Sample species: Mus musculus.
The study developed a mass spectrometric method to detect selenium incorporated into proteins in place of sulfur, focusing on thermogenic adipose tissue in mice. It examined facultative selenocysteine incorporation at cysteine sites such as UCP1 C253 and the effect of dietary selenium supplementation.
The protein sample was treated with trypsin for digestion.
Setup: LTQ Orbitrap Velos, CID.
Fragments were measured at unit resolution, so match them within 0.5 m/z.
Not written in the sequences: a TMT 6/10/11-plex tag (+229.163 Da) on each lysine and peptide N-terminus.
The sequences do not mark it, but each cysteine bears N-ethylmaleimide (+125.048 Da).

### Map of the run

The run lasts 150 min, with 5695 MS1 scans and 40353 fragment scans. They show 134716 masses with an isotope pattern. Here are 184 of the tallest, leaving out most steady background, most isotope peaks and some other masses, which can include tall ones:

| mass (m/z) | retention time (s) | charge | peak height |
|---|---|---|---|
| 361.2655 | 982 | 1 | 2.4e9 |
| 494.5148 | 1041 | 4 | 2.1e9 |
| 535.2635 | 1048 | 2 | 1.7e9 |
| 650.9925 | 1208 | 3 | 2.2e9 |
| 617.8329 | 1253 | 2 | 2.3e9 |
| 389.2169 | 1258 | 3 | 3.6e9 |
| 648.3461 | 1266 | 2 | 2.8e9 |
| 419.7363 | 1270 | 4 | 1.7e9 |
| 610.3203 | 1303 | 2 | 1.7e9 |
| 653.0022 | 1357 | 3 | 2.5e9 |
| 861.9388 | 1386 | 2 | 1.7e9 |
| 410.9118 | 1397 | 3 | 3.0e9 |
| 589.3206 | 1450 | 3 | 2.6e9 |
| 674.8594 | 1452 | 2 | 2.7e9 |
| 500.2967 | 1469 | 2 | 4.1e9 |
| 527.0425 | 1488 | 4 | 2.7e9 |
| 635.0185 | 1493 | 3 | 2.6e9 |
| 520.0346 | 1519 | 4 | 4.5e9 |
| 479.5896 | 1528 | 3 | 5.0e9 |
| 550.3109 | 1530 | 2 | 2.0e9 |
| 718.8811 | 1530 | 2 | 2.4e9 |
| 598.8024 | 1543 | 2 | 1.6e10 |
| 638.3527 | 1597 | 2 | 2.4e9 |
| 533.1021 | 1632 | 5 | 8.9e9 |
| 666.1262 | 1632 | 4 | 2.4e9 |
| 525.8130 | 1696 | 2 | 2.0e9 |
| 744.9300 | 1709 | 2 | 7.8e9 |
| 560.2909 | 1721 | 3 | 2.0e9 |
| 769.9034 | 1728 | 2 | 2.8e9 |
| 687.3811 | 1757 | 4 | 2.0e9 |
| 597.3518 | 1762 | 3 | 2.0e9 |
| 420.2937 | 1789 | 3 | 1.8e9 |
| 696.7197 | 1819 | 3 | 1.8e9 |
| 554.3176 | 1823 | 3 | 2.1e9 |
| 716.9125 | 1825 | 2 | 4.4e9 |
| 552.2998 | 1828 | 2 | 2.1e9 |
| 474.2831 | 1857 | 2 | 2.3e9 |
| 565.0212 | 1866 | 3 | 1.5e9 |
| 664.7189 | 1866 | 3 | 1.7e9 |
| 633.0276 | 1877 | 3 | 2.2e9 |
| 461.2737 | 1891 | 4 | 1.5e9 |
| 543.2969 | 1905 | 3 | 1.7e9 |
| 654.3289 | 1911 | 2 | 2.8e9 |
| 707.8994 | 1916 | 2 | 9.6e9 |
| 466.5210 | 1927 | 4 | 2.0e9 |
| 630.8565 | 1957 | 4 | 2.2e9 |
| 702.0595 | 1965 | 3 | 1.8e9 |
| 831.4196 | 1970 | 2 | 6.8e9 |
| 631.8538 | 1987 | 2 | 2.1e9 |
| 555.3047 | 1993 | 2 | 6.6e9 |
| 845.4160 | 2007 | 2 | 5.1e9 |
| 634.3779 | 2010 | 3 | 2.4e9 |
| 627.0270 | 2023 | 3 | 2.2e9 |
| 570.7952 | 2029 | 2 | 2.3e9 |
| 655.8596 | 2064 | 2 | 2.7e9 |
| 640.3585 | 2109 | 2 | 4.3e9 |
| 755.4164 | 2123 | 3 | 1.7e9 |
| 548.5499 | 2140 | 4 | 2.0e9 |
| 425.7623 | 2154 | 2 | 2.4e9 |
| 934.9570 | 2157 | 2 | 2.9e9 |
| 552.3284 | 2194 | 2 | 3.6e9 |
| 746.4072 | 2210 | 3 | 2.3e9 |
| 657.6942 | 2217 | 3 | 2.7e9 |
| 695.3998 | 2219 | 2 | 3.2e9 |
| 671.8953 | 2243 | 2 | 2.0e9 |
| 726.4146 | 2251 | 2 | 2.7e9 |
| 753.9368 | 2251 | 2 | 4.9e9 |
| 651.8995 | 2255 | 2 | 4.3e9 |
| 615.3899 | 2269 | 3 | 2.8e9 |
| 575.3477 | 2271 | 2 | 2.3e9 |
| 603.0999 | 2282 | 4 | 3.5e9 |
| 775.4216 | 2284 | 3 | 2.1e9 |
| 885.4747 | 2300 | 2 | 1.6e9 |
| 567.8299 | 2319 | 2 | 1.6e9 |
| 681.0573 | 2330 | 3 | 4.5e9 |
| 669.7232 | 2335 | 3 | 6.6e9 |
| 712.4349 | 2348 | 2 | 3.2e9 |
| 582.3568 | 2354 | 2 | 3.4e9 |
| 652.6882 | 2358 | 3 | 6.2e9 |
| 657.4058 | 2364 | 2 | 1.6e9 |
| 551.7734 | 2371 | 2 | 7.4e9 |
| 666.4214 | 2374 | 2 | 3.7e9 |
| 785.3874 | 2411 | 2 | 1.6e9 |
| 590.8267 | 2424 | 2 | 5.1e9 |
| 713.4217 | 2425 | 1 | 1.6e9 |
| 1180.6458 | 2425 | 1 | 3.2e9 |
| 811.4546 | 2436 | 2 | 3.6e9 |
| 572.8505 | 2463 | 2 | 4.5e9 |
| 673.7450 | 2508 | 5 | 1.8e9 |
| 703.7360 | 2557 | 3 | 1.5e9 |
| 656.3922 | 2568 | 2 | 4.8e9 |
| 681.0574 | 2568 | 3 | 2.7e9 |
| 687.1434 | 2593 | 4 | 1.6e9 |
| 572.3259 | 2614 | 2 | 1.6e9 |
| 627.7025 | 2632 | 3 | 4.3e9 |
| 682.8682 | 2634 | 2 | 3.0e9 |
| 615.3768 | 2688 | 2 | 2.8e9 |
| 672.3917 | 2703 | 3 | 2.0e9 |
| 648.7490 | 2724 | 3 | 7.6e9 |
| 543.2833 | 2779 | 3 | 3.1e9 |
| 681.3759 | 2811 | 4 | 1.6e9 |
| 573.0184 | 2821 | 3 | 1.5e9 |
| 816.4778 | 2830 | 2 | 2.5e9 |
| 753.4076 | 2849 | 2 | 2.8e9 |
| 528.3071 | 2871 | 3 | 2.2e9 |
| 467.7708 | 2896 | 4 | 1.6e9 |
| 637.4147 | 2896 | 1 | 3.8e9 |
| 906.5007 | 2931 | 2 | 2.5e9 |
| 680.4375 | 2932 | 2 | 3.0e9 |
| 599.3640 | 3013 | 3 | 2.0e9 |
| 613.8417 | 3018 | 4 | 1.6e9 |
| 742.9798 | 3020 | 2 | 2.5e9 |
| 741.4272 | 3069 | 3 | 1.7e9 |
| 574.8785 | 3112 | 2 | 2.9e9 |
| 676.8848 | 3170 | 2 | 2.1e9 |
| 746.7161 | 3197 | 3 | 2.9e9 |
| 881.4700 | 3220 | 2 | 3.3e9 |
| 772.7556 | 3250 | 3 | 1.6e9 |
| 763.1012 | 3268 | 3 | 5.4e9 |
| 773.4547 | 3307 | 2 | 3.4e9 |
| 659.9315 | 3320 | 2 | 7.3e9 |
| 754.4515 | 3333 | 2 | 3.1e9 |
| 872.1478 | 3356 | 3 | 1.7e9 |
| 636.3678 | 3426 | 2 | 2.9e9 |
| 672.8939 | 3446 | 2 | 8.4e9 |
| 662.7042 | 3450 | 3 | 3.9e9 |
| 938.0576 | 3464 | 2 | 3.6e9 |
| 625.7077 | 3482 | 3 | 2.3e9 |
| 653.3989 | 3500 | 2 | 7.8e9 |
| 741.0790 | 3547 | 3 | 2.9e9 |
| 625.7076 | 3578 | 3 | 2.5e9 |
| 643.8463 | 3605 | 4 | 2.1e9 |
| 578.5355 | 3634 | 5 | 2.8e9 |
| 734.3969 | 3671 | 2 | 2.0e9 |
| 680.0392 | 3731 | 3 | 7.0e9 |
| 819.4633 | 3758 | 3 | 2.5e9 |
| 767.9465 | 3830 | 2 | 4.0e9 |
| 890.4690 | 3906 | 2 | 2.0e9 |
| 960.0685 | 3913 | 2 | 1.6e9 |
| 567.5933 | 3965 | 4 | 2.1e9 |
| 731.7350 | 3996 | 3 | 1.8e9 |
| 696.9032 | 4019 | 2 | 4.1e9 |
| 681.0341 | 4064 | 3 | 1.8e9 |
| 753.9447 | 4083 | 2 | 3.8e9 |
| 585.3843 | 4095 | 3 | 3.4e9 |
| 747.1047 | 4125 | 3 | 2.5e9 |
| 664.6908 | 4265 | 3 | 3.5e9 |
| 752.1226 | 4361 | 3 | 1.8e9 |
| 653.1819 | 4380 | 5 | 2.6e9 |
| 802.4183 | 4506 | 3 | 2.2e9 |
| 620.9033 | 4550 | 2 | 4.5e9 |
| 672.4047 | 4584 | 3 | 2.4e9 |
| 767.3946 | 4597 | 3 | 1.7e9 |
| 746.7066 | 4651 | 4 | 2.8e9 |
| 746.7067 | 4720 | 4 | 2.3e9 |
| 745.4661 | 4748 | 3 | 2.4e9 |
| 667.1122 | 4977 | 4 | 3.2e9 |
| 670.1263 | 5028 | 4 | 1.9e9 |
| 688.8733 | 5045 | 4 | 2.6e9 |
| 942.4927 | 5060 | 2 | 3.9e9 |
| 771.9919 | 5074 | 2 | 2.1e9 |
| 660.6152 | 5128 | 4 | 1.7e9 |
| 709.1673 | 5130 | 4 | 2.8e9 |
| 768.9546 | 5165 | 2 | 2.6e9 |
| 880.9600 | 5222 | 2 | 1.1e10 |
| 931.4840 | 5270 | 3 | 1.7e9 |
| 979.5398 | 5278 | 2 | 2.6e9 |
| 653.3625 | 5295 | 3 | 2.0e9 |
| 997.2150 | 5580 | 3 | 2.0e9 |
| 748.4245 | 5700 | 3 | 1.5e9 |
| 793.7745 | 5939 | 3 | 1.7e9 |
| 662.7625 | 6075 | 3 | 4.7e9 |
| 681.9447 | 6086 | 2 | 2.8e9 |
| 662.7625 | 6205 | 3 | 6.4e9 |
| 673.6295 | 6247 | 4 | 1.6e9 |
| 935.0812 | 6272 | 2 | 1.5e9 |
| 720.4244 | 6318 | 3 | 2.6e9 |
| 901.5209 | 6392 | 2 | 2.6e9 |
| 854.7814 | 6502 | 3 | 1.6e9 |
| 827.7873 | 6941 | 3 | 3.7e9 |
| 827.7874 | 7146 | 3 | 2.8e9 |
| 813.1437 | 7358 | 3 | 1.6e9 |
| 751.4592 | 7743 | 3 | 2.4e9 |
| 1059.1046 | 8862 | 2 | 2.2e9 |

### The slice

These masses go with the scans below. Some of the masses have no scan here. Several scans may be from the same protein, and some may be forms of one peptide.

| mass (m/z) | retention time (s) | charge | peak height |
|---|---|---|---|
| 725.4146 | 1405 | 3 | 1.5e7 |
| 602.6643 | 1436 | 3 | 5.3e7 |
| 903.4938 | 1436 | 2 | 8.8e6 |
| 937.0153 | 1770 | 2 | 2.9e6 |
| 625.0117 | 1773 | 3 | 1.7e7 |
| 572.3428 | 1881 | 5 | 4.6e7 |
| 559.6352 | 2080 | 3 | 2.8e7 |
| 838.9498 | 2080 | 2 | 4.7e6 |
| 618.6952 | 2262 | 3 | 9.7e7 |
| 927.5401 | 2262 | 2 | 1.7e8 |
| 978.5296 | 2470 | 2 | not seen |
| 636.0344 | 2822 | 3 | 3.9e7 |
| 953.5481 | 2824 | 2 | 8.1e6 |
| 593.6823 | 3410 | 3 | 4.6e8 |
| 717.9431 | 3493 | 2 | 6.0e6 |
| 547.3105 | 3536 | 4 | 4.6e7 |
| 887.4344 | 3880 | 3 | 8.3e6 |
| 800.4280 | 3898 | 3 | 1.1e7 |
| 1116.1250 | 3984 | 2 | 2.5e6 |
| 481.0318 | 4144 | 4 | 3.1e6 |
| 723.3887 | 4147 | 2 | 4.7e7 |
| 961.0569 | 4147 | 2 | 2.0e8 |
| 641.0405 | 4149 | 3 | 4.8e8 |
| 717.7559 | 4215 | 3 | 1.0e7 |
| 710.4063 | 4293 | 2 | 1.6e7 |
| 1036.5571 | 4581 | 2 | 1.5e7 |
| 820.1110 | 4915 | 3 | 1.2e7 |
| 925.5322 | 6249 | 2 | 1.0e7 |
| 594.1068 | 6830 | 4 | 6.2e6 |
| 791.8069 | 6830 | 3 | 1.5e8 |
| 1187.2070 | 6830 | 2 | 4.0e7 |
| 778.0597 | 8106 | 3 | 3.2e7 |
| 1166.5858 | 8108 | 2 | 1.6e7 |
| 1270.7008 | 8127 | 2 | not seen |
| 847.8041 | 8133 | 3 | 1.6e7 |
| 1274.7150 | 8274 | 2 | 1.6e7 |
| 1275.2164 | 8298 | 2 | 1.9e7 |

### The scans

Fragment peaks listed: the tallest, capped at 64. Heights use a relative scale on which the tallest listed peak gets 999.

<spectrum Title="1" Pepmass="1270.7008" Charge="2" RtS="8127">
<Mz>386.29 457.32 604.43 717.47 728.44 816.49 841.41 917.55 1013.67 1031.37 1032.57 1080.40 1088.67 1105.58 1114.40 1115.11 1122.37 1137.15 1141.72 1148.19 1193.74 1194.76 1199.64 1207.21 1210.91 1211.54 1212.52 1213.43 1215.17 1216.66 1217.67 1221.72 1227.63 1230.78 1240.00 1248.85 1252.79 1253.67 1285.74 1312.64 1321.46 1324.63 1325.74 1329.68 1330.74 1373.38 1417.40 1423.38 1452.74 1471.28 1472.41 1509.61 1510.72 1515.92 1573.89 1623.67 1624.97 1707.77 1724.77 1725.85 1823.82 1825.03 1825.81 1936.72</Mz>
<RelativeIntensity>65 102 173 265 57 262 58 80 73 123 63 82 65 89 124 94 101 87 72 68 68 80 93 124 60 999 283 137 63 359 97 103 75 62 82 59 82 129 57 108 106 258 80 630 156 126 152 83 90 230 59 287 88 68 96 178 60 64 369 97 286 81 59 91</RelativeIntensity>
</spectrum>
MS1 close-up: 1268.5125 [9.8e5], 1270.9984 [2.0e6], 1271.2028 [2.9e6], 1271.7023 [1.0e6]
Ranked matches:
* NIFIVTNGQIPSWLNLDNPR: near certain, 99%
Peaks accounted for: 1211.54 = y10 | 1329.68 = b10 | 1724.77 = y15 | 1216.66 = b9 | 1509.61 = y13 | 1823.82 = y16 | 1212.52 = y10 M+1 | 717.47 = b4 | 816.49 = b5 | 1324.63 = y11 | 1623.67 = y14 | 604.43 = b3 | 1330.74 = b10 M+1 | 1114.40 = y9 | 1031.37 = b7 | 1312.64 = b10-NH3 | 457.32 = b2 | 1725.85 = y15 M+1 | 1217.67 = b9 M+1 | 1199.64 = b9-NH3 | 1936.72 = y17 | 1452.74 = y12 | 1510.72 = y13 M+1 | 1325.74 = y11 M+1 | 917.55 = b6 | 1013.67 = b7-H2O | 386.29 = y3 | 1088.67 = b8 | 1707.77 = y15-NH3 | 841.41 = y7 | 728.44 = y6

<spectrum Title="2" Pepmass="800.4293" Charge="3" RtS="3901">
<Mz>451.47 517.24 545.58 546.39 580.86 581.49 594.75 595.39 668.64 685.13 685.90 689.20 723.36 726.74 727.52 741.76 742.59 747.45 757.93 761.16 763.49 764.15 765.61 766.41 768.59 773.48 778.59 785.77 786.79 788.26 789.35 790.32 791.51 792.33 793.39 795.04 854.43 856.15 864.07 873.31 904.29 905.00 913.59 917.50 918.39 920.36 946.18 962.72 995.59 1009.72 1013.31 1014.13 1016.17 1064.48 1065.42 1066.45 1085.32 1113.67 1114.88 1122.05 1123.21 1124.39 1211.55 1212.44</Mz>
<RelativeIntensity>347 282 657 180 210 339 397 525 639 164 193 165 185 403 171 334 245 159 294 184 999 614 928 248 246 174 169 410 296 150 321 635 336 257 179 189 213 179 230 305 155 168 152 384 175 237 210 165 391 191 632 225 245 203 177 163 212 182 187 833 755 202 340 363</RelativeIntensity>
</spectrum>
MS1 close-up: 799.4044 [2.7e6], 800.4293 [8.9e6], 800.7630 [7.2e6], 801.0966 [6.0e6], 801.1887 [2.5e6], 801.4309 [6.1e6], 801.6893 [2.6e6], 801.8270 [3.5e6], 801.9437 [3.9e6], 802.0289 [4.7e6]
Ranked matches:
* KVQSMGVFFCQGEVTR: near certain, 99%
Peaks accounted for: 545.58 = b6^2 | 668.64 = b8^2 | 1013.31 = b13^2 | 917.50 = y7 | 451.47 = b4^2 | 1211.55 = y9 | 741.76 = b9^2 | 920.36 = b11^2 | 1064.48 = y8 | 856.15 = b10^2 | 918.39 = y7 M+1 | 689.20 = y6

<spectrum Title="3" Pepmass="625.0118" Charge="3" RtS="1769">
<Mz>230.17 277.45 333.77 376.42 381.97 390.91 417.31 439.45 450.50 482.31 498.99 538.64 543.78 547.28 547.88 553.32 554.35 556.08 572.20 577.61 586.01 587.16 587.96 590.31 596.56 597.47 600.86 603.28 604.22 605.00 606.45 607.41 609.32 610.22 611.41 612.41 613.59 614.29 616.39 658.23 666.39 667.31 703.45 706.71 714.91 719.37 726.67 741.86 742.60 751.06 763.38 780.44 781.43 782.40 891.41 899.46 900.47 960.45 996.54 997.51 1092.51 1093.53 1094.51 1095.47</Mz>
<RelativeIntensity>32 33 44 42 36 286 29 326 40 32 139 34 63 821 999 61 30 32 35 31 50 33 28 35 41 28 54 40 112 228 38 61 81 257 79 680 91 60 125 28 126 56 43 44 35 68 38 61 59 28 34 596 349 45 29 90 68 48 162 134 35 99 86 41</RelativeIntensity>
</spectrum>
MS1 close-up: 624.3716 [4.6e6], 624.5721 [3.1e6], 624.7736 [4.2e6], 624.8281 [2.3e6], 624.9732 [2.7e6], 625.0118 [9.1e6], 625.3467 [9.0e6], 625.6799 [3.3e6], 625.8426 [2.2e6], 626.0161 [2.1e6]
Ranked matches:
* DHALNPPPVLETNAR: near certain, 99%
Peaks accounted for: 547.28 = y10^2 | 780.44 = b5 | 781.43 = b5 M+1 | 439.45 = b6^2 | 390.91 = b5^2 | 996.54 = y9 | 498.99 = y9^2 | 666.39 = b4 | 604.22 = y11^2 | 1093.53 = y10 | 899.46 = y8 | 1094.51 = y10 M+1 | 553.32 = b3 | 667.31 = b4 M+1 | 586.01 = b9^2 | 703.45 = y6 | 590.31 = y5 | 763.38 = b5-NH3 | 482.31 = b2 | 554.35 = b3 M+1

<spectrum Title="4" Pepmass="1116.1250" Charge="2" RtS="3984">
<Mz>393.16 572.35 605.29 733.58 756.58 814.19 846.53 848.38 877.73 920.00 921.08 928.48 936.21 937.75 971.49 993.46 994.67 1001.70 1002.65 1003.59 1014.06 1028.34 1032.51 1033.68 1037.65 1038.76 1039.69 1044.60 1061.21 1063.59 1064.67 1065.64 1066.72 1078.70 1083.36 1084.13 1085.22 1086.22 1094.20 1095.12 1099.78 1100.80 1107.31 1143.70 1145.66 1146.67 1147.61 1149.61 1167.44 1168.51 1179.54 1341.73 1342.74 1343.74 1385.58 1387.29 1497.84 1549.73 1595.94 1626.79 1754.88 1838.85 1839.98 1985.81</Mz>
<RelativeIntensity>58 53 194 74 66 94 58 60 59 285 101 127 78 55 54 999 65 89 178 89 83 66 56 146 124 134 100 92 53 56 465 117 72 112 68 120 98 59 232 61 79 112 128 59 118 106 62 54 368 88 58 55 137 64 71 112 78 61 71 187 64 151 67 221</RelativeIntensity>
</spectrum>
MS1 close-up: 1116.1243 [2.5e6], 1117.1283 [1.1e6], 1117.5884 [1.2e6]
Ranked matches:
* YPDENGFDAFLKK: near certain, 99%
Peaks accounted for: 993.46 = y4 | 1064.67 = y5 | 1167.44 = b8 | 920.00 = y12^2 | 605.29 = b3 | 1626.79 = y10 | 1838.85 = y12 or b12-NH3 | 1107.31 = parent-H2O^2 | 928.48 = b12^2 | 1065.64 = y5 M+1 | 814.19 = y10^2 | 1168.51 = b8 M+1 | 1497.84 = y9 | 733.58 = y2 | 1385.58 = b10 | 848.38 = b5 | 393.16 = b1 | 846.53 = y3 | 1179.54 = y6 | 1149.61 = b8-H2O

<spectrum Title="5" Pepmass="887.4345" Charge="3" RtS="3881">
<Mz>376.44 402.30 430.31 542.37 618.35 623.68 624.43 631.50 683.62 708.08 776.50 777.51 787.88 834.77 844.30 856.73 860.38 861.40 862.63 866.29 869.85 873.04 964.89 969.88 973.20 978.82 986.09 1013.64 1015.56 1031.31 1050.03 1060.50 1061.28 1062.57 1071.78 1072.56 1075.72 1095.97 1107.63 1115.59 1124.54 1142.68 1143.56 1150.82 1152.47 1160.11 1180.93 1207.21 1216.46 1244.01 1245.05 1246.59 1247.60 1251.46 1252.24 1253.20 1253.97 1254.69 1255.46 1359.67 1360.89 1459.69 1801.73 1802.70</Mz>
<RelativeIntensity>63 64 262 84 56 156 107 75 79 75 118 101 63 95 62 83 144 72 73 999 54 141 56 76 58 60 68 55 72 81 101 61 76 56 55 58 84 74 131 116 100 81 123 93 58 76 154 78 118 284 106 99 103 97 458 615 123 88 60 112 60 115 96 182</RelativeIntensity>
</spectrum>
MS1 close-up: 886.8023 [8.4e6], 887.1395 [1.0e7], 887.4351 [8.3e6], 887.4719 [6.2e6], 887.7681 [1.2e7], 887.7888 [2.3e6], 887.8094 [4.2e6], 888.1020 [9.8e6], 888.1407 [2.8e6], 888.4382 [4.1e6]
Ranked matches:
* ALQYACGNALVCDNVEDARR: near certain, 99%
Peaks accounted for: 1244.01 = b19^2 | 430.31 = y7^2 | 1180.93 = y19^2 | 776.50 = b5 | 1359.67 = b10 | 1246.59 = b9 | 1801.73 = b13 | 542.37 = b3 | 708.08 = y11^2 | 402.30 = y3 | 978.82 = y16^2 | 1072.56 = b16^2

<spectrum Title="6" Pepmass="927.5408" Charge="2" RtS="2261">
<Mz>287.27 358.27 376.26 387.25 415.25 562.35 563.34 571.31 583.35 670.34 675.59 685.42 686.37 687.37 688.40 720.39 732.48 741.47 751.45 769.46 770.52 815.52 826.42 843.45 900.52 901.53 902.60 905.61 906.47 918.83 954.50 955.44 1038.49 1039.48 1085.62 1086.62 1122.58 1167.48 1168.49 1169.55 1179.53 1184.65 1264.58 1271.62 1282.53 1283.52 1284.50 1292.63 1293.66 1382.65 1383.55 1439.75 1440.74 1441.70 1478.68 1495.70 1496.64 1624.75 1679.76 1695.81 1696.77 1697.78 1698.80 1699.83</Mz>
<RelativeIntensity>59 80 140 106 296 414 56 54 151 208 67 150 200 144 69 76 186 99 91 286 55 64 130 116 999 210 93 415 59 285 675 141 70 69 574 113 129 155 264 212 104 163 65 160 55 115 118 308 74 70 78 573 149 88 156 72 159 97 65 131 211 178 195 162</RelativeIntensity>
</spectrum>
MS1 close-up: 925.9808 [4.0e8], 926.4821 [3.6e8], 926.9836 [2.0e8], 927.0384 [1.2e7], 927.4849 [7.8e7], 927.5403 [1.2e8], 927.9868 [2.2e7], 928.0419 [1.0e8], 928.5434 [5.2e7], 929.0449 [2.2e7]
Ranked matches:
* GQPASVGQPAGIWK: near certain, 99%
Peaks accounted for: 900.52 = y6 | 954.50 = b8 | 1085.62 = y8 | 1439.75 = y12 | 562.35 = y2 | 1292.63 = b12 | 415.25 = b2 | 769.46 = b6 | 918.83 = parent-H2O^2 | 901.53 = y6 M+1 | 670.34 = b5 | 732.48 = y4 | 1184.65 = y9 | 1271.62 = y10 | 1478.68 = b13 | 583.35 = b4 | 1440.74 = y12 M+1 | 955.44 = b8 M+1 | 376.26 = y1 | 826.42 = b7 | 1122.58 = b10 | 1086.62 = y8 M+1 | 387.25 = a2 | 1179.53 = b11 | 741.47 = a6 | 751.45 = b6-H2O | 358.27 = y1-H2O | 720.39 = y12^2 | 1293.66 = b12 M+1 | 675.59 = y3 | 287.27 = b1 | 563.34 = y2 M+1 | 770.52 = b6 M+1

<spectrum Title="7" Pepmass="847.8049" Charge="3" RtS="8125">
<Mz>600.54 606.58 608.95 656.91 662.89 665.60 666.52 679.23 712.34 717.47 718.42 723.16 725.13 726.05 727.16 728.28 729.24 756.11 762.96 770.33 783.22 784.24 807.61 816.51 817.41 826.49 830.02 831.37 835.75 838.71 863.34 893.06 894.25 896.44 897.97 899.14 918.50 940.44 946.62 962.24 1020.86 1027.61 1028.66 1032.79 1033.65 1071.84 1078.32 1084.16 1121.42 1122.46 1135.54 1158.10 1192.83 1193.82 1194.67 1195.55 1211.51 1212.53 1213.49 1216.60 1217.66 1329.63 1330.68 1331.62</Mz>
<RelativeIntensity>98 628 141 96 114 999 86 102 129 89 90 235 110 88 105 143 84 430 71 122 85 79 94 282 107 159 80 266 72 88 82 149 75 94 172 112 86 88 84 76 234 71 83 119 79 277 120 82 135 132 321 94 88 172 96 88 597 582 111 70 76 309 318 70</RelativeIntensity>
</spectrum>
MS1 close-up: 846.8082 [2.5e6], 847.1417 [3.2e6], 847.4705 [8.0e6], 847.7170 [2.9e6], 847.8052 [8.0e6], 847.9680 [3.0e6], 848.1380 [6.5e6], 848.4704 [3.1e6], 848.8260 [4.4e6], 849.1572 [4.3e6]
Ranked matches:
* NIFIVTNGQIPSWLNLDNPR picked at isotope +1: likely, 80%
* NIFIVTN(deam)GQIPSWLNLDNPR: long shot, 5%
* anything else: long shot, 15%
Deamidation and a 13C precursor both add about 1 Da.
Peaks accounted for, assuming the first: 665.60 = b10^2 | 606.58 = y10^2 | 1211.51 = y10 | 1135.54 = b18^2 | 1330.68 = b10 M+1 | 1329.63 = b10 | 816.51 = b5 | 728.28 = y6 | 1078.32 = b17^2 | 662.89 = y11^2 | 817.41 = b5 M+1 | 727.16 = y12^2 | 717.47 = b4 | 729.24 = y6 M+1 | 863.34 = y15^2 | 1027.61 = y8 | 1216.60 = b9

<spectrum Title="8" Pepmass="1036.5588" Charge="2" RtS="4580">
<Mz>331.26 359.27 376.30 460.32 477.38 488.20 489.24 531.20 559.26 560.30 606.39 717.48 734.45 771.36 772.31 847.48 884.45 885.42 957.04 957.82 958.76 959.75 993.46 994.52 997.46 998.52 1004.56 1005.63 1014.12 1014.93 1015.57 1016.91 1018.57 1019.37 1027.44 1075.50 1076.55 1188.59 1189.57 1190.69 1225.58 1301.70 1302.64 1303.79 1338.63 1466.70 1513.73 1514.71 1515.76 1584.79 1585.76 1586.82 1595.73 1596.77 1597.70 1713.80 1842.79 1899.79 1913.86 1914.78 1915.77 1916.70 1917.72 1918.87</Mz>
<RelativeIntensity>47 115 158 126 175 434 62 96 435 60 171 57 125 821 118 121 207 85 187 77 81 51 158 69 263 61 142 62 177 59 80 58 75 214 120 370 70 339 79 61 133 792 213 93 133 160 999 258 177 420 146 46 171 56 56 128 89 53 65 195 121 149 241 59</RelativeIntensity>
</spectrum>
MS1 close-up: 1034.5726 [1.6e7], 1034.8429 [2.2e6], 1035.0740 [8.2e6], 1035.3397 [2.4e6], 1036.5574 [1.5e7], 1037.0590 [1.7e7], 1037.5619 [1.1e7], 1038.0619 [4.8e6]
Ranked matches:
* EEAPDILCLQETK: near certain, 99%
Peaks accounted for: 1513.73 = y10 | 771.36 = b5 | 1301.70 = y8 | 559.26 = b3 | 488.20 = b2 | 1584.79 = y11 | 1075.50 = y6 | 1188.59 = y7 | 997.46 = b7 | 1514.71 = y10 M+1 | 1302.64 = y8 M+1 | 884.45 = b6 | 477.38 = y2 | 606.39 = y3 | 1595.73 = b11 | 1466.70 = b10 | 376.30 = y1 | 1585.76 = y11 M+1 | 1338.63 = b9 | 1225.58 = b8 | 1713.80 = y12 | 460.32 = a2 or y2-NH3 | 734.45 = y4 | 847.48 = y5 | 1027.44 = parent-H2O^2 | 772.31 = b5 M+1 | 359.27 = b1 | 531.20 = a3 | 885.42 = b6 M+1 | 1189.57 = y7 M+1 | 1076.55 = y6 M+1 | 489.24 = b2 M+1 | 998.52 = b7 M+1 | 560.30 = b3 M+1 | 717.48 = y4-NH3 | 1596.77 = b11 M+1 | 331.26 = a1

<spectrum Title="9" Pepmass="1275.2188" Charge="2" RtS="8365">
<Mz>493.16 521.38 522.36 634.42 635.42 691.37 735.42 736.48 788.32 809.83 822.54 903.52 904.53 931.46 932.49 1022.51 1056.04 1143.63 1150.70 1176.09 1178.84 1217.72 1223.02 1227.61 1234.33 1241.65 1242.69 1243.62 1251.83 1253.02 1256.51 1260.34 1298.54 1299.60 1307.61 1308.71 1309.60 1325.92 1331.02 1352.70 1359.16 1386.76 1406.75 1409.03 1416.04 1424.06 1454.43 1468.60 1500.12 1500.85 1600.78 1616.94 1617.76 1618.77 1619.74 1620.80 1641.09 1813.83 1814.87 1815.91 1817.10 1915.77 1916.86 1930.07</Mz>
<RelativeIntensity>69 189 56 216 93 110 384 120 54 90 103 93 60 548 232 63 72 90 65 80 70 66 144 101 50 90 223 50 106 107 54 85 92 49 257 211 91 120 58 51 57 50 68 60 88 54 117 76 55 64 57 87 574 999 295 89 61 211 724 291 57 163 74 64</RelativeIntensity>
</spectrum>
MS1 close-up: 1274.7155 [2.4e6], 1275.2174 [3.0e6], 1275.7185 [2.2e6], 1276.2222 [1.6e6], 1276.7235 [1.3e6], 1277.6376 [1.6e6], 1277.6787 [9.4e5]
Ranked matches:
* AGYITPVPGGVGPMTVAMLMK picked at isotope +1: very likely, 90%
Peaks accounted for: 1617.76 = y14 | 931.46 = b7 | 735.42 = b5 | 1307.61 = y10 | 932.49 = b7 M+1 | 634.42 = b4 | 1308.71 = y10 M+1 | 1813.83 = y16 | 521.38 = b3 | 736.48 = b5 M+1 | 822.54 = y5 | 635.42 = b4 M+1 | 903.52 = a7 or y6-H2O | 1298.54 = b12 | 809.83 = y14^2 | 1241.65 = b11 | 493.16 = a3 | 1406.75 = y11 | 1022.51 = y7 | 1600.78 = y14-NH3 | 522.36 = b3 M+1 | 1299.60 = b12 M+1

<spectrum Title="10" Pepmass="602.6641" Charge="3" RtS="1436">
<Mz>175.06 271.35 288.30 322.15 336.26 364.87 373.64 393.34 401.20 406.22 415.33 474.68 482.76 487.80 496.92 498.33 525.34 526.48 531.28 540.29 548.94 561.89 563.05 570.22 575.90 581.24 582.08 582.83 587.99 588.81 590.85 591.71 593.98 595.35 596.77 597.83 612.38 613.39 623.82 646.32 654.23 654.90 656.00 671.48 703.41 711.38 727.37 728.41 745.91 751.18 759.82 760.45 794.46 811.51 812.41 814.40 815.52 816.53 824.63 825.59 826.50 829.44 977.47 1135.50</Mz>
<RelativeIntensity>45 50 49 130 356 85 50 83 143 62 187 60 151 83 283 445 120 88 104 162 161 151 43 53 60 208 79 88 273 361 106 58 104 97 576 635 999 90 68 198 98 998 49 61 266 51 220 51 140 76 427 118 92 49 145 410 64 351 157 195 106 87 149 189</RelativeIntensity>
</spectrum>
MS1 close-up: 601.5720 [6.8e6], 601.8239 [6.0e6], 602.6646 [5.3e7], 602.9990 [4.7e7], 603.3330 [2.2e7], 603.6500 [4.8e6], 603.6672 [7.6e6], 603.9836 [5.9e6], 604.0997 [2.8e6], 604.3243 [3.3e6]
Ranked matches:
* RGVEGTYSDNPIIR: near certain, 99%
Peaks accounted for: 612.38 = y5 | 654.90 = b10^2 | 597.83 = b9^2 | 596.77 = parent-H2O^3 | 498.33 = y4 | 759.82 = b12^2 | 814.40 = y7 | 588.81 = b9-H2O^2 | 336.26 = b4^2 | 816.53 = b13^2 | 496.92 = b7^2 | 703.41 = b11^2 | 727.37 = y6 | 1135.50 = y10 | 415.33 = b6^2 or a2 | 977.47 = y8 | 812.41 = b6-NH3 | 401.20 = y3 | 525.34 = b3-NH3 | 595.35 = y5-NH3 | 613.39 = y5 M+1 | 829.44 = b6 | 364.87 = b5^2 | 487.80 = b7-H2O^2 | 623.82 = y11-H2O^2 | 815.52 = y7 M+1 | 671.48 = b4 | 728.41 = b5 | 288.30 = y2 | 811.51 = b6-H2O | 175.06 = y1

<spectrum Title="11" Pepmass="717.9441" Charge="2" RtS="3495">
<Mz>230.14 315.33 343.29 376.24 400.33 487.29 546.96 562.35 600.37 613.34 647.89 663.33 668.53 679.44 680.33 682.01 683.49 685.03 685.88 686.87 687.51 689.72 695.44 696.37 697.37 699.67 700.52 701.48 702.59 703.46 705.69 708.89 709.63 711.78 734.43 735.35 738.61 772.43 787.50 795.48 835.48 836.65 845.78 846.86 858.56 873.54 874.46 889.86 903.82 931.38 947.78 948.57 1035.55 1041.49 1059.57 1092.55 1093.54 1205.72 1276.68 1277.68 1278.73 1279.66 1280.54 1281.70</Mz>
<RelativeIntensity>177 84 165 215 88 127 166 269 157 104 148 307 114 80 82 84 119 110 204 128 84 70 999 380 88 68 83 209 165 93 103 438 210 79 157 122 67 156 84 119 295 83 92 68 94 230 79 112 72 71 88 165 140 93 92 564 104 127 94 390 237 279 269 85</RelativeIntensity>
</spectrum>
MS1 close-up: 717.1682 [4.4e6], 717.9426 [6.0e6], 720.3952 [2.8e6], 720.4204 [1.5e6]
Ranked matches:
* LGSLTATWK: near certain, 99%
Peaks accounted for: 1092.55 = y8 | 708.89 = parent-H2O^2 | 663.33 = y3 | 835.48 = y5 | 562.35 = y2 | 873.54 = b7 | 376.24 = y1 | 701.48 = b5 | 546.96 = y8^2 | 343.29 = b1 | 948.57 = y6 | 734.43 = y4 | 600.37 = b4 | 772.43 = b6 | 1035.55 = y7 | 487.29 = b3 | 683.49 = b5-H2O | 1093.54 = y8 M+1 | 1041.49 = b8-H2O | 1059.57 = b8 | 400.33 = b2 | 315.33 = a1 | 836.65 = y5 M+1 | 874.46 = b7 M+1

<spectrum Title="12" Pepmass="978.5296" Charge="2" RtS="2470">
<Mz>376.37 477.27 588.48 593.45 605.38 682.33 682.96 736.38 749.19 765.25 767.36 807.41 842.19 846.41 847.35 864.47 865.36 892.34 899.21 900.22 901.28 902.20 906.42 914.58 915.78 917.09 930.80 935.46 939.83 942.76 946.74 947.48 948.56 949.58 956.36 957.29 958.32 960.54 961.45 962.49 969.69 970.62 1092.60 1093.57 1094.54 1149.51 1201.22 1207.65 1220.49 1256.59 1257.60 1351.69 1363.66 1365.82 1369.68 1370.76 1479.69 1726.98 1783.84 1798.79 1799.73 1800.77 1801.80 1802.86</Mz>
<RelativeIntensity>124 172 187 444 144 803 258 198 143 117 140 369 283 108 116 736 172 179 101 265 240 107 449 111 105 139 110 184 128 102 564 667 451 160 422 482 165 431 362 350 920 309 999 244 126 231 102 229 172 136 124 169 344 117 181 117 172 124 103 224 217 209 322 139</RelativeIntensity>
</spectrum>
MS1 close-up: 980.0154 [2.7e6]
Ranked matches:
* TFDRDWVAMQTK: near certain, 99%
Peaks accounted for: 1092.60 = y7 | 969.69 = parent-H2O^2 | 682.33 = y9^2 | 864.47 = b5 | 906.42 = y6 | 593.45 = b3 | 807.41 = y5 | 1363.66 = y9 | 1093.57 = y7 M+1 | 1149.51 = b7 | 1207.65 = y8 | 736.38 = y4 | 1479.69 = b10 | 477.27 = y2 | 865.36 = b5 M+1 | 1220.49 = b8 | 1351.69 = b9 | 605.38 = y3 | 749.19 = b4 | 376.37 = y1 | 847.35 = b5-NH3 | 846.41 = b5-H2O

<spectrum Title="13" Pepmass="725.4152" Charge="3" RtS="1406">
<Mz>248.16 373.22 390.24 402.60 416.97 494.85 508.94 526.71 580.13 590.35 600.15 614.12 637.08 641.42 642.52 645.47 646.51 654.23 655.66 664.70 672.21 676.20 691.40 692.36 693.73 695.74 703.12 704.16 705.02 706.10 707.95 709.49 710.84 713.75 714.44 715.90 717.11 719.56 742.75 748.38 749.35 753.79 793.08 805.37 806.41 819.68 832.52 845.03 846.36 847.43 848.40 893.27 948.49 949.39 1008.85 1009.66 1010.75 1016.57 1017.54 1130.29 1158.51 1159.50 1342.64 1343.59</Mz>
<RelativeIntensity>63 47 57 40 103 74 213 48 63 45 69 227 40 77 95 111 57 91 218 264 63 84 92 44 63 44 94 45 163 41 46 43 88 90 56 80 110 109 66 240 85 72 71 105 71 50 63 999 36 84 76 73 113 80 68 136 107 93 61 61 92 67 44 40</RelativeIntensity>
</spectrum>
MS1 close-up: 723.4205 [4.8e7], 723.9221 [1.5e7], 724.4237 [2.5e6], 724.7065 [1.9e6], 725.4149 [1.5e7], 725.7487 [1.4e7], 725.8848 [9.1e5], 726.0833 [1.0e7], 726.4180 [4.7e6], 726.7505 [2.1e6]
Ranked matches:
* KASSPSPLTVGTAESQR: near certain, 99%
Peaks accounted for: 664.70 = b9^2 | 748.38 = y7 | 614.12 = b8^2 | 655.66 = b9-H2O^2 | 508.94 = b6^2 | 705.02 = b10-H2O^2 | 948.49 = y9 | 719.56 = parent-H2O^3 | 416.97 = b4^2 | 1016.57 = b6 | 691.40 = y6 | 1158.51 = y11 | 713.75 = b10^2 | 749.35 = y7 M+1 | 847.43 = y8 | 949.39 = y9 M+1 | 641.42 = b2-NH3 | 893.27 = b14^2 | 793.08 = b12^2 | 1159.50 = y11 M+1 | 832.52 = b4 | 1017.54 = b6 M+1 | 390.24 = y3 | 590.35 = y5 | 692.36 = y6 M+1 | 1342.64 = y13 | 1343.59 = y13 M+1

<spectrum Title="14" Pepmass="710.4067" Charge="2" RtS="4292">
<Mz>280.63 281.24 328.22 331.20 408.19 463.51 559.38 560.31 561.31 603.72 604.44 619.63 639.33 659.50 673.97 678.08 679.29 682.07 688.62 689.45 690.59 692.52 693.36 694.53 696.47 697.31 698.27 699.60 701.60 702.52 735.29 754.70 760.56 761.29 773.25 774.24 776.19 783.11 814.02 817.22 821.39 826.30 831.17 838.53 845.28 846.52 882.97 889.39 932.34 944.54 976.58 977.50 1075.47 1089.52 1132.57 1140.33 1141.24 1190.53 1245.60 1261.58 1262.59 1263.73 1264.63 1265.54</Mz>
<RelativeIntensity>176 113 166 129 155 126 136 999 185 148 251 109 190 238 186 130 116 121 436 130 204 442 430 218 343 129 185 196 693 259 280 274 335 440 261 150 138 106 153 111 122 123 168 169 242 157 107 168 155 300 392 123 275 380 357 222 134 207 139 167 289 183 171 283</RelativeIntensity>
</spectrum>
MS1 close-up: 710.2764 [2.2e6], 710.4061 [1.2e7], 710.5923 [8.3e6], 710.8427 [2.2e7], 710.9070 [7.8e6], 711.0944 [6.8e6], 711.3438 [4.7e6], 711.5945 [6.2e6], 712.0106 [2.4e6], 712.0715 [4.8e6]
Ranked matches:
* TLSQWVMGIR: near certain, 99%
Peaks accounted for: 701.60 = parent-H2O^2 | 761.29 = y6 | 976.58 = y8 | 1089.52 = y9 | 1132.57 = b8 | 944.54 = b6 | 1075.47 = b7 | 845.28 = b5 | 659.50 = b4 | 889.39 = y7 | 328.22 = y3-NH3 | 1245.60 = b9 | 331.20 = b1 | 977.50 = y8 M+1

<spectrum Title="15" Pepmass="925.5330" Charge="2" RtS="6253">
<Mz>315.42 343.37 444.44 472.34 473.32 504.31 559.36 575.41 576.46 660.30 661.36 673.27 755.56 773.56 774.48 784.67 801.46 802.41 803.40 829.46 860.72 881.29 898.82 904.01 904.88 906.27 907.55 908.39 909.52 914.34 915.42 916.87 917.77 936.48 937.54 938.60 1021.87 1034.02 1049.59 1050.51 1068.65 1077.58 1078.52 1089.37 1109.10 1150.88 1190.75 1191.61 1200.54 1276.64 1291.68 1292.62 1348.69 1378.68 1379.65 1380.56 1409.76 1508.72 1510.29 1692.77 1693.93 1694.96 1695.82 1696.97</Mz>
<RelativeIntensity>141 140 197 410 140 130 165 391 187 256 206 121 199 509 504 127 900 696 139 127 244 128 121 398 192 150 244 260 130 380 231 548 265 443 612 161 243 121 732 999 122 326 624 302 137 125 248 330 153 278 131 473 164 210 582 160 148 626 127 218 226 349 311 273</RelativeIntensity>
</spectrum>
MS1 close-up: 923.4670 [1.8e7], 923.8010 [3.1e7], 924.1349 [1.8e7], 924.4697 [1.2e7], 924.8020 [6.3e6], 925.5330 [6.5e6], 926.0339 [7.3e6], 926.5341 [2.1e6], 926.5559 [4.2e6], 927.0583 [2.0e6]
Ranked matches:
* LESTLYLPELSLSR: near certain, 99%
Peaks accounted for: 801.46 = y7 | 1049.59 = b7 | 916.87 = parent-H2O^2 | 773.56 = b5 | 936.48 = b6 | 472.34 = b2 | 575.41 = y5 | 914.34 = y8 | 1077.58 = y9 | 660.30 = b4 | 1190.75 = y10 | 915.42 = y8 M+1 | 1378.68 = y12 | 755.56 = b5-H2O | 444.44 = a2 | 576.46 = y5 M+1 | 559.36 = b3 | 343.37 = b1 | 473.32 = b2 M+1 | 1291.68 = y11

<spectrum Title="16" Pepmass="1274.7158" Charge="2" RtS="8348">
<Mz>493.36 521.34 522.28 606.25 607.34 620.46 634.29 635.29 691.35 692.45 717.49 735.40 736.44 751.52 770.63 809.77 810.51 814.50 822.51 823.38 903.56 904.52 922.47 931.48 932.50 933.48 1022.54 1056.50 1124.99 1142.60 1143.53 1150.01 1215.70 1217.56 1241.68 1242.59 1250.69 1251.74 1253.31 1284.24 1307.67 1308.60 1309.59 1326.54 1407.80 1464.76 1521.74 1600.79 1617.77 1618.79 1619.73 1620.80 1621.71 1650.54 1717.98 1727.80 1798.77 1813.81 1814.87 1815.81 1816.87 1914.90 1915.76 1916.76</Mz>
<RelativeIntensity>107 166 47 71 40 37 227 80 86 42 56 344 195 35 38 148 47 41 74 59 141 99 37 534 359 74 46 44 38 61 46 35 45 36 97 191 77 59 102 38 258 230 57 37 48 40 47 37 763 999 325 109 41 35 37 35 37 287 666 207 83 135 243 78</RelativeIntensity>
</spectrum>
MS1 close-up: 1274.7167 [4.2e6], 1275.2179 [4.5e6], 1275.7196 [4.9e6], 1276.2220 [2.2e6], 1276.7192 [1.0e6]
Ranked matches:
* AGYITPVPGGVGPMTVAMLMK: near certain, 99%
Peaks accounted for: 1617.77 = y14 | 931.48 = b7 | 932.50 = b7 M+1 | 735.40 = b5 | 1813.81 = y16 | 1307.67 = y10 | 1308.60 = y10 M+1 | 634.29 = b4 | 736.44 = b5 M+1 | 521.34 = b3 | 809.77 = y14^2 | 903.56 = a7 or y6-H2O | 1914.90 = y17 | 493.36 = a3 | 1241.68 = b11 | 635.29 = b4 M+1 | 1250.69 = y9 | 822.51 = y5 | 606.25 = a4 | 1142.60 = b10 | 1251.74 = y9 M+1 | 717.49 = b5-H2O | 522.28 = b3 M+1 | 1143.53 = b10 M+1 | 1022.54 = y7 | 814.50 = b6-H2O | 620.46 = y3 | 1600.79 = y14-NH3 | 751.52 = y4

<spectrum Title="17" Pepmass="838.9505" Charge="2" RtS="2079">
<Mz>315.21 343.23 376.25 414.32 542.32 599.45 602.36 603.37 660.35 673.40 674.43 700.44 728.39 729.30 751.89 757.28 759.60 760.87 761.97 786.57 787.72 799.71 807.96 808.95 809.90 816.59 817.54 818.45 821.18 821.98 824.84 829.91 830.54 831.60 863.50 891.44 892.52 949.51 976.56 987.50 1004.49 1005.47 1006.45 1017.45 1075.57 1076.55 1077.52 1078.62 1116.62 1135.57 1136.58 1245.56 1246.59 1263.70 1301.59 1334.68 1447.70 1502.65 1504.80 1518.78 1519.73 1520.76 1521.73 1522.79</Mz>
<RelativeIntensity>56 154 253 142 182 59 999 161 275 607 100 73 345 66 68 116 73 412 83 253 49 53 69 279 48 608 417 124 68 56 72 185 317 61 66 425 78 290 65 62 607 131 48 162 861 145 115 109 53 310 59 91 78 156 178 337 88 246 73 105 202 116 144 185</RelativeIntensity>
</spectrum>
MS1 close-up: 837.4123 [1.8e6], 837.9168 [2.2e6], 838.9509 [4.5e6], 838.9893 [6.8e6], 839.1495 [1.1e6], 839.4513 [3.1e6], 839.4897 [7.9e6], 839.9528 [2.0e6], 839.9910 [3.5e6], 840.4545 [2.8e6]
Ranked matches:
* LMADVVEEETRR: near certain, 99%
Peaks accounted for: 602.36 = y10^2 | 1334.68 = y11 | 660.35 = b4 | 1502.65 = b11 | 829.91 = parent-H2O^2 | 1017.45 = y8 | 343.23 = b1 | 414.32 = y3-H2O | 1245.56 = b9 | 1246.59 = b9 M+1 | 759.60 = b5 | 751.89 = b11^2 | 987.50 = b7 | 315.21 = a1 | 1116.62 = b8

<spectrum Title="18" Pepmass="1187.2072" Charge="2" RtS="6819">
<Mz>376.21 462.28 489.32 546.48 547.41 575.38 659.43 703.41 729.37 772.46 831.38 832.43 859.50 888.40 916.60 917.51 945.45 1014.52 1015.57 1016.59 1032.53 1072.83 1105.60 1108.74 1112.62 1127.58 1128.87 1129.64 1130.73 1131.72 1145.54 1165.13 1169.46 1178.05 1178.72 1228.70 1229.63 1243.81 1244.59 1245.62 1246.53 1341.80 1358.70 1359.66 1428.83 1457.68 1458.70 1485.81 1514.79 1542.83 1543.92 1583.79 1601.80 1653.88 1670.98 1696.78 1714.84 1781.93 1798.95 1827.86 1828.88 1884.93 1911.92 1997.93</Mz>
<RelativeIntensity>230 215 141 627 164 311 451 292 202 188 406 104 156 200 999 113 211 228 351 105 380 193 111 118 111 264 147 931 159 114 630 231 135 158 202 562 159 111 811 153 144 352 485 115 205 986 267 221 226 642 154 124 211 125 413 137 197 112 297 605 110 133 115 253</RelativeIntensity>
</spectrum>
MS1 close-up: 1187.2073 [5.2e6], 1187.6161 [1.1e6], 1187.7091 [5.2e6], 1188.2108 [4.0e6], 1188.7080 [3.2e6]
Ranked matches:
* TMIQQGGSIVNVGSIIGLK: near certain, 99%
Peaks accounted for: 916.60 = y7 | 1457.68 = b12 | 1129.64 = y9 | 1244.59 = b10 | 1542.83 = y14 | 1145.54 = b9 | 546.48 = y3 | 1827.86 = b16 | 1228.70 = y10 | 1358.70 = b11 | 659.43 = y4 | 1670.98 = y15 | 831.38 = b5 | 1032.53 = b8 | 1341.80 = y11 | 1015.57 = y8 | 575.38 = b3 | 1798.95 = y16 | 703.41 = b4 | 1458.70 = b12 M+1 | 1127.58 = b9-H2O | 1997.93 = b18 | 376.21 = y1 | 1014.52 = b8-H2O | 1514.79 = b13 | 1485.81 = y13 | 462.28 = b2 | 945.45 = b7 | 1601.80 = b14 | 1428.83 = y12 | 888.40 = b6 | 1714.84 = b15 | 772.46 = y5 | 547.41 = y3 M+1 | 1229.63 = y10 M+1 | 1130.73 = y9 M+1 | 1178.05 = parent-H2O^2 | 859.50 = y6 | 1543.92 = y14 M+1 | 1245.62 = b10 M+1 | 489.32 = y2 | 1696.78 = b15-H2O | 1884.93 = b17 | 1653.88 = y15-NH3 | 1583.79 = b14-H2O | 1359.66 = b11 M+1 | 917.51 = y7 M+1 | 1781.93 = y16-NH3 | 1112.62 = y9-NH3 | 1828.88 = b16 M+1 | 1016.59 = y8 M+1 | 832.43 = b5 M+1

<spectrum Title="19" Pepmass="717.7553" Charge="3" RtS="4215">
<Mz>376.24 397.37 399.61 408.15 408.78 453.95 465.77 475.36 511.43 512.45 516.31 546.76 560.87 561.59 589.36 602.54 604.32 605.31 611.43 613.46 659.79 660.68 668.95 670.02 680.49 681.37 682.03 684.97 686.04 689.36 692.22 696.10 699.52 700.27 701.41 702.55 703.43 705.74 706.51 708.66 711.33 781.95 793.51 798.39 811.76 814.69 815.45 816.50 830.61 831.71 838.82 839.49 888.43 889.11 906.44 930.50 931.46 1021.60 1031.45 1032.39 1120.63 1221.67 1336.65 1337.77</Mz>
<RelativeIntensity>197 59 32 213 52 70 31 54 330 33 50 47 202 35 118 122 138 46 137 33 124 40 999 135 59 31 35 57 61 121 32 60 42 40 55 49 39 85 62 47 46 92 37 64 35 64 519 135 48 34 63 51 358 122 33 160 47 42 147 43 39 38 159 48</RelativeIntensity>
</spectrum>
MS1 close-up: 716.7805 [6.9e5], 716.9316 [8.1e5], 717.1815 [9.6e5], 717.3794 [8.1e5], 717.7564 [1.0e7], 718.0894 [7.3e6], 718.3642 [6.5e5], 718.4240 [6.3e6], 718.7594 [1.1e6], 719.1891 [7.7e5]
Ranked matches:
* LHTVLLDVTDPENVK: near certain, 99%
Peaks accounted for: 668.95 = b10^2 | 815.45 = y5 | 888.43 = b14^2 | 511.43 = b7^2 | 408.15 = y5^2 | 560.87 = b8^2 | 376.24 = y1 | 930.50 = y6 | 1336.65 = b10 | 1031.45 = y7 | 611.43 = b9^2 | 816.50 = y5 M+1 | 659.79 = b10-H2O^2 | 602.54 = b9-H2O^2 | 589.36 = y3 | 781.95 = b12^2 | 798.39 = y5-NH3 | 397.37 = b5^2 | 680.49 = b4 | 701.41 = y4-NH3 | 475.36 = y2 | 516.31 = y7^2 | 1337.77 = b10 M+1 | 931.46 = y6 M+1 | 1032.39 = y7 M+1 | 1021.60 = b7 | 1120.63 = b8 | 1221.67 = b9 | 793.51 = b5 | 681.37 = b4 M+1 | 465.77 = y6^2

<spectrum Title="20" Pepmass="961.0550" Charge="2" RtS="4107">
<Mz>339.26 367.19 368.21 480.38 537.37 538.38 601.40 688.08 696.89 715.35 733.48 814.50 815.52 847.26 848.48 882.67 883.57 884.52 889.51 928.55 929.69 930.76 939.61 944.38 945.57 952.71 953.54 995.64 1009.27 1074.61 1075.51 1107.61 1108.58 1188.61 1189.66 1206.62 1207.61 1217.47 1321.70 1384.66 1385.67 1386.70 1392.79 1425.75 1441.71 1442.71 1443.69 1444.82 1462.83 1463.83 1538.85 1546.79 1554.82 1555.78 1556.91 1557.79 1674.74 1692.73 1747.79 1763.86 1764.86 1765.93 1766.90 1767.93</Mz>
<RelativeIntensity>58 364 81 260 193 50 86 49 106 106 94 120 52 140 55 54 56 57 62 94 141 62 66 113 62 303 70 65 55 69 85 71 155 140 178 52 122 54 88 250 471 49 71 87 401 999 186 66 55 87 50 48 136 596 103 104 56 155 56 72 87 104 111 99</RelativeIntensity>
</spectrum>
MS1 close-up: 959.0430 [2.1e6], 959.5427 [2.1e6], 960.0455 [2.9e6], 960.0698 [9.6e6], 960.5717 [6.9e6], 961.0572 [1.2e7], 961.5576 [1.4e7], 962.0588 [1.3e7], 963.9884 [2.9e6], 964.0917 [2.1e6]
Ranked matches:
* HLGPVNFLVNAAGINR: near certain, 99%
Peaks accounted for: 1441.71 = y14 | 367.19 = b1 | 480.38 = b2 | 1384.66 = y13 | 537.37 = b3 | 1189.66 = b9-NH3 | 1188.61 = y11 | 847.26 = b6 | 1554.82 = y15 | 814.50 = y8 | 715.35 = y7 | 733.48 = b5 | 601.40 = y6 | 368.21 = b1 M+1 | 1107.61 = b8 | 1074.61 = y10 | 339.26 = a1 | 1462.83 = b12 | 1206.62 = b9 | 815.52 = y8 M+1 | 538.38 = b3 M+1

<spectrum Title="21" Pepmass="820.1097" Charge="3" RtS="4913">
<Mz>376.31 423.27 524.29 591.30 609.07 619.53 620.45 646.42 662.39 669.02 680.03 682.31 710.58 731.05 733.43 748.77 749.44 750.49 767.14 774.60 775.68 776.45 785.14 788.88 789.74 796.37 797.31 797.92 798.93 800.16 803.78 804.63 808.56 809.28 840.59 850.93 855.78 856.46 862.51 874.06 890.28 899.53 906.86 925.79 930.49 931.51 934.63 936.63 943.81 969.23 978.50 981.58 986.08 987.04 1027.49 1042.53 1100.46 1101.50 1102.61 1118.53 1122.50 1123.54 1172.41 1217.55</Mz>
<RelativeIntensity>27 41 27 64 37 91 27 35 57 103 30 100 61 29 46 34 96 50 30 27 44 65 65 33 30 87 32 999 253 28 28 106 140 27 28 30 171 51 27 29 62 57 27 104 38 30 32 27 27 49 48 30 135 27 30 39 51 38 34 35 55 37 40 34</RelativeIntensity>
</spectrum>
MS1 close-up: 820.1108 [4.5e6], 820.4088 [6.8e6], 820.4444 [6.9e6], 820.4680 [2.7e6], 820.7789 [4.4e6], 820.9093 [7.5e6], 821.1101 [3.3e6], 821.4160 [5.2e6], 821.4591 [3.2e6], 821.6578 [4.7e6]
Ranked matches:
* DYPLPDVAHVT(fo)MLSASQK: very likely, 90%
Peaks accounted for: 855.78 = b13^2 | 925.79 = b15-H2O^2 or b15-NH3^2 | 669.02 = b10^2 | 749.44 = y5 | 619.53 = b9^2 | 591.30 = y3 | 662.39 = y4 | 1122.50 = y8 | 1100.46 = b8 | 750.49 = y5 M+1 | 733.43 = b11^2 | 930.49 = b6 | 1101.50 = b8 M+1 | 1123.54 = y8 M+1 | 376.31 = y1 | 862.51 = y6

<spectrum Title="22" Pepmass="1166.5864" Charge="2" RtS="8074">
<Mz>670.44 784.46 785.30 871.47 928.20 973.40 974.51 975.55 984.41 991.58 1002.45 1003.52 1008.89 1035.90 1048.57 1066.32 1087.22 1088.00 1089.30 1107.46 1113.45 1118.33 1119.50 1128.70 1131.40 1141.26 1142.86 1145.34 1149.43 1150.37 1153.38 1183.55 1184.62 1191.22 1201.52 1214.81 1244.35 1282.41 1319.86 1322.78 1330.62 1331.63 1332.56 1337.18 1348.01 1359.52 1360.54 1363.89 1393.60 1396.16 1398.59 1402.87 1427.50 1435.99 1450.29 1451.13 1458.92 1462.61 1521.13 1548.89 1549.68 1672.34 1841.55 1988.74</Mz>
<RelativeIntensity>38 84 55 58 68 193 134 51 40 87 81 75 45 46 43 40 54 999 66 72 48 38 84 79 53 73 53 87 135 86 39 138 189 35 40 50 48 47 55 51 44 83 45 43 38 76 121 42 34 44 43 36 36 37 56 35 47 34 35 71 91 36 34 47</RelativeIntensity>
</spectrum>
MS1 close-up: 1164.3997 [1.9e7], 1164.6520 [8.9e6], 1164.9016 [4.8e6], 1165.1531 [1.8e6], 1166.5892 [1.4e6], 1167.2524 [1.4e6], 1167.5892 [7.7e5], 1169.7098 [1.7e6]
Ranked matches:
* DFYESMFPIPSQFELPR: very likely, 90%
Peaks accounted for: 973.40 = y8 | 1183.55 = y10 | 1149.43 = b7 | 1150.37 = b7 M+1 | 784.46 = b4 | 1331.63 = a9 | 1002.45 = b6 | 1359.52 = b9 | 1548.89 = y13 | 871.47 = b5 | 785.30 = b4 M+1 | 1131.40 = b7-H2O | 1330.62 = y11 | 984.41 = b6-H2O

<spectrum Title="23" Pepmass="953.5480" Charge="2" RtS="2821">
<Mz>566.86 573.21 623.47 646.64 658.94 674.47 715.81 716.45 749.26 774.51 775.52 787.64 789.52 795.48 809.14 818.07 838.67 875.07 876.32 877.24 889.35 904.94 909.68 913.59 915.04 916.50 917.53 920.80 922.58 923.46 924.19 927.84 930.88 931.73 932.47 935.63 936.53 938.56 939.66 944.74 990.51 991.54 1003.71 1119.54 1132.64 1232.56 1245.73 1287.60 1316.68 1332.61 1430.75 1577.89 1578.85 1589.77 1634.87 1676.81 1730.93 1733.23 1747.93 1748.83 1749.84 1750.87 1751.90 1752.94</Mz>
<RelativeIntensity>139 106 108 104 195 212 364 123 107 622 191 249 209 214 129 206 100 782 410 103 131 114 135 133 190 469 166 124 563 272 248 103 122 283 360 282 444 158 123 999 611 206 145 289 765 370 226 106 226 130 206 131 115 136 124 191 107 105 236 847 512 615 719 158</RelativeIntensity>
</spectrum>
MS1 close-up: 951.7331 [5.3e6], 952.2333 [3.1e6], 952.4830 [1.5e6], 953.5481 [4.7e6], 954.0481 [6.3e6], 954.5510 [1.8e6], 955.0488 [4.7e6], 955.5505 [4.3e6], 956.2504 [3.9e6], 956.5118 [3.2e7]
Ranked matches:
* SKLESELANFGPR: near certain, 99%
Peaks accounted for: 944.74 = parent-H2O^2 | 1132.64 = b6 | 774.51 = y7 | 990.51 = y9 | 916.50 = b4 | 1232.56 = y11 | 715.81 = b9^2 | 1119.54 = y10 | 787.64 = b3 | 1316.68 = b8 | 1245.73 = b7 | 795.48 = y12^2 | 674.47 = b2 | 991.54 = y9 M+1 | 1430.75 = b9 | 818.07 = b11^2 | 775.52 = y7 M+1 | 917.53 = b4 M+1 | 1003.71 = b5 | 1589.77 = y12 | 1577.89 = b10 | 1634.87 = b11 | 1578.85 = b10 M+1 | 623.47 = b7^2 | 573.21 = y5-NH3 | 646.64 = a2

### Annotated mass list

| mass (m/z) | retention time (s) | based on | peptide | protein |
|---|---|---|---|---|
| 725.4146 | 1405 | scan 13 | KASSPSPLTVGTAESQR | Dcp1a |
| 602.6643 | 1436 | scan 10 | RGVEGTYSDNPIIR | Gnptab |
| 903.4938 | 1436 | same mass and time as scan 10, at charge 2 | RGVEGTYSDNPIIR | Gnptab |
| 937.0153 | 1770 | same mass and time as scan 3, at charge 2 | DHALNPPPVLETNAR | Gnptab |
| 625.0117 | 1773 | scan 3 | DHALNPPPVLETNAR | Gnptab |
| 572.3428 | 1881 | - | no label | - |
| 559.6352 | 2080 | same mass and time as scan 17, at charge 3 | LMADVVEEETRR | Dcp1a |
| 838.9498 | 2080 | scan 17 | LMADVVEEETRR | Dcp1a |
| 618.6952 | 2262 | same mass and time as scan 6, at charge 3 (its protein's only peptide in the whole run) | GQPASVGQPAGIWK | Alg3 (rests on one peptide) |
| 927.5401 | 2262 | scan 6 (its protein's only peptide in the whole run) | GQPASVGQPAGIWK | Alg3 (rests on one peptide) |
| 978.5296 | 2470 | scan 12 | TFDRDWVAMQTK | Cox4i1 |
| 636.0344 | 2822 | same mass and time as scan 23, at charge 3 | SKLESELANFGPR | Smc1a |
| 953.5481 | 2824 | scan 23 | SKLESELANFGPR | Smc1a |
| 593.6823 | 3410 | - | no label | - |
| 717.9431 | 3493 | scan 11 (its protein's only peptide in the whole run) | LGSLTATWK | Lurap1 (rests on one peptide) |
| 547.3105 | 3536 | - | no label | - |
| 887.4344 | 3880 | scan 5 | ALQYACGNALVCDNVEDARR | Smc1a |
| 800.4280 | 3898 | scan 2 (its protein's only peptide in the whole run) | KVQSMGVFFCQGEVTR | Foxred1 (rests on one peptide) |
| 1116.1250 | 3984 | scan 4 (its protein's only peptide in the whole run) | YPDENGFDAFLKK | Nrdc (rests on one peptide) |
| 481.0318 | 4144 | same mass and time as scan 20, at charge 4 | HLGPVNFLVNAAGINR | Cbr4 |
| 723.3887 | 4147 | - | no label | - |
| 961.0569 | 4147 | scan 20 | HLGPVNFLVNAAGINR | Cbr4 |
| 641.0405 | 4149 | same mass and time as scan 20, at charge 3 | HLGPVNFLVNAAGINR | Cbr4 |
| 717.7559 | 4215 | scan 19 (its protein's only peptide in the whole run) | LHTVLLDVTDPENVK | Dhrs9 (rests on one peptide) |
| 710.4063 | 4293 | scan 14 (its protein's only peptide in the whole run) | TLSQWVMGIR | Apbb1ip (rests on one peptide) |
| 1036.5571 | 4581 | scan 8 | EEAPDILCLQETK | Apex1 |
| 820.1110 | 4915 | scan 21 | DYPLPDVAHVT(fo)MLSASQK | Cox4i1 |
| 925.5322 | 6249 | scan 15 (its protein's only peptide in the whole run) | LESTLYLPELSLSR | Prrg3 (rests on one peptide) |
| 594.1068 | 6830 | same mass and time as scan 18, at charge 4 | TMIQQGGSIVNVGSIIGLK | Cbr4 |
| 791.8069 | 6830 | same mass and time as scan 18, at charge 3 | TMIQQGGSIVNVGSIIGLK | Cbr4 |
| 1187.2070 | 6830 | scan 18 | TMIQQGGSIVNVGSIIGLK | Cbr4 |
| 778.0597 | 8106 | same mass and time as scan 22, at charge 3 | DFYESMFPIPSQFELPR | Gnptab |
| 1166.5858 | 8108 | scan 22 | DFYESMFPIPSQFELPR | Gnptab |
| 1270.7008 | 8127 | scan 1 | NIFIVTNGQIPSWLNLDNPR | Gnptab |
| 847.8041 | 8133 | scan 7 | NIFIVTNGQIPSWLNLDNPR picked at isotope +1 (uncertain) | Gnptab |
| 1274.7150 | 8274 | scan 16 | AGYITPVPGGVGPMTVAMLMK | Mthfd2 |
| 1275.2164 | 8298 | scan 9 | AGYITPVPGGVGPMTVAMLMK picked at isotope +1 | Mthfd2 |

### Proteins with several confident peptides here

- Scans 1, 3, 7, 10 and 22: 4 peptides of N-acetylglucosamine-1-phosphotransferase subunits alpha/beta (Gnptab, Q69ZN6). These scans cover residues 345-364, 574-587, 798-812 and 1149-1165 of its 1235 residues.
- Scans 5 and 23: 2 peptides of Structural maintenance of chromosomes protein 1A (Smc1a, Q9CU62). These scans cover residues 608-627 and 735-747 of its 1233 residues.
- Scans 12 and 21: 2 peptides of Cytochrome c oxidase subunit 4 isoform 1, mitochondrial (Cox4i1, P19783). These scans cover residues 43-60 and 132-143 of its 169 residues.
- Scans 13 and 17: 2 peptides of mRNA-decapping enzyme 1A (Dcp1a, Q91YD3). These scans cover residues 141-152 and 540-556 of its 602 residues.
- Scans 18 and 20: 2 peptides of 3-oxoacyl-[acyl-carrier-protein] reductase (Cbr4, Q91VT4). These scans cover residues 73-88 and 121-139 of its 236 residues.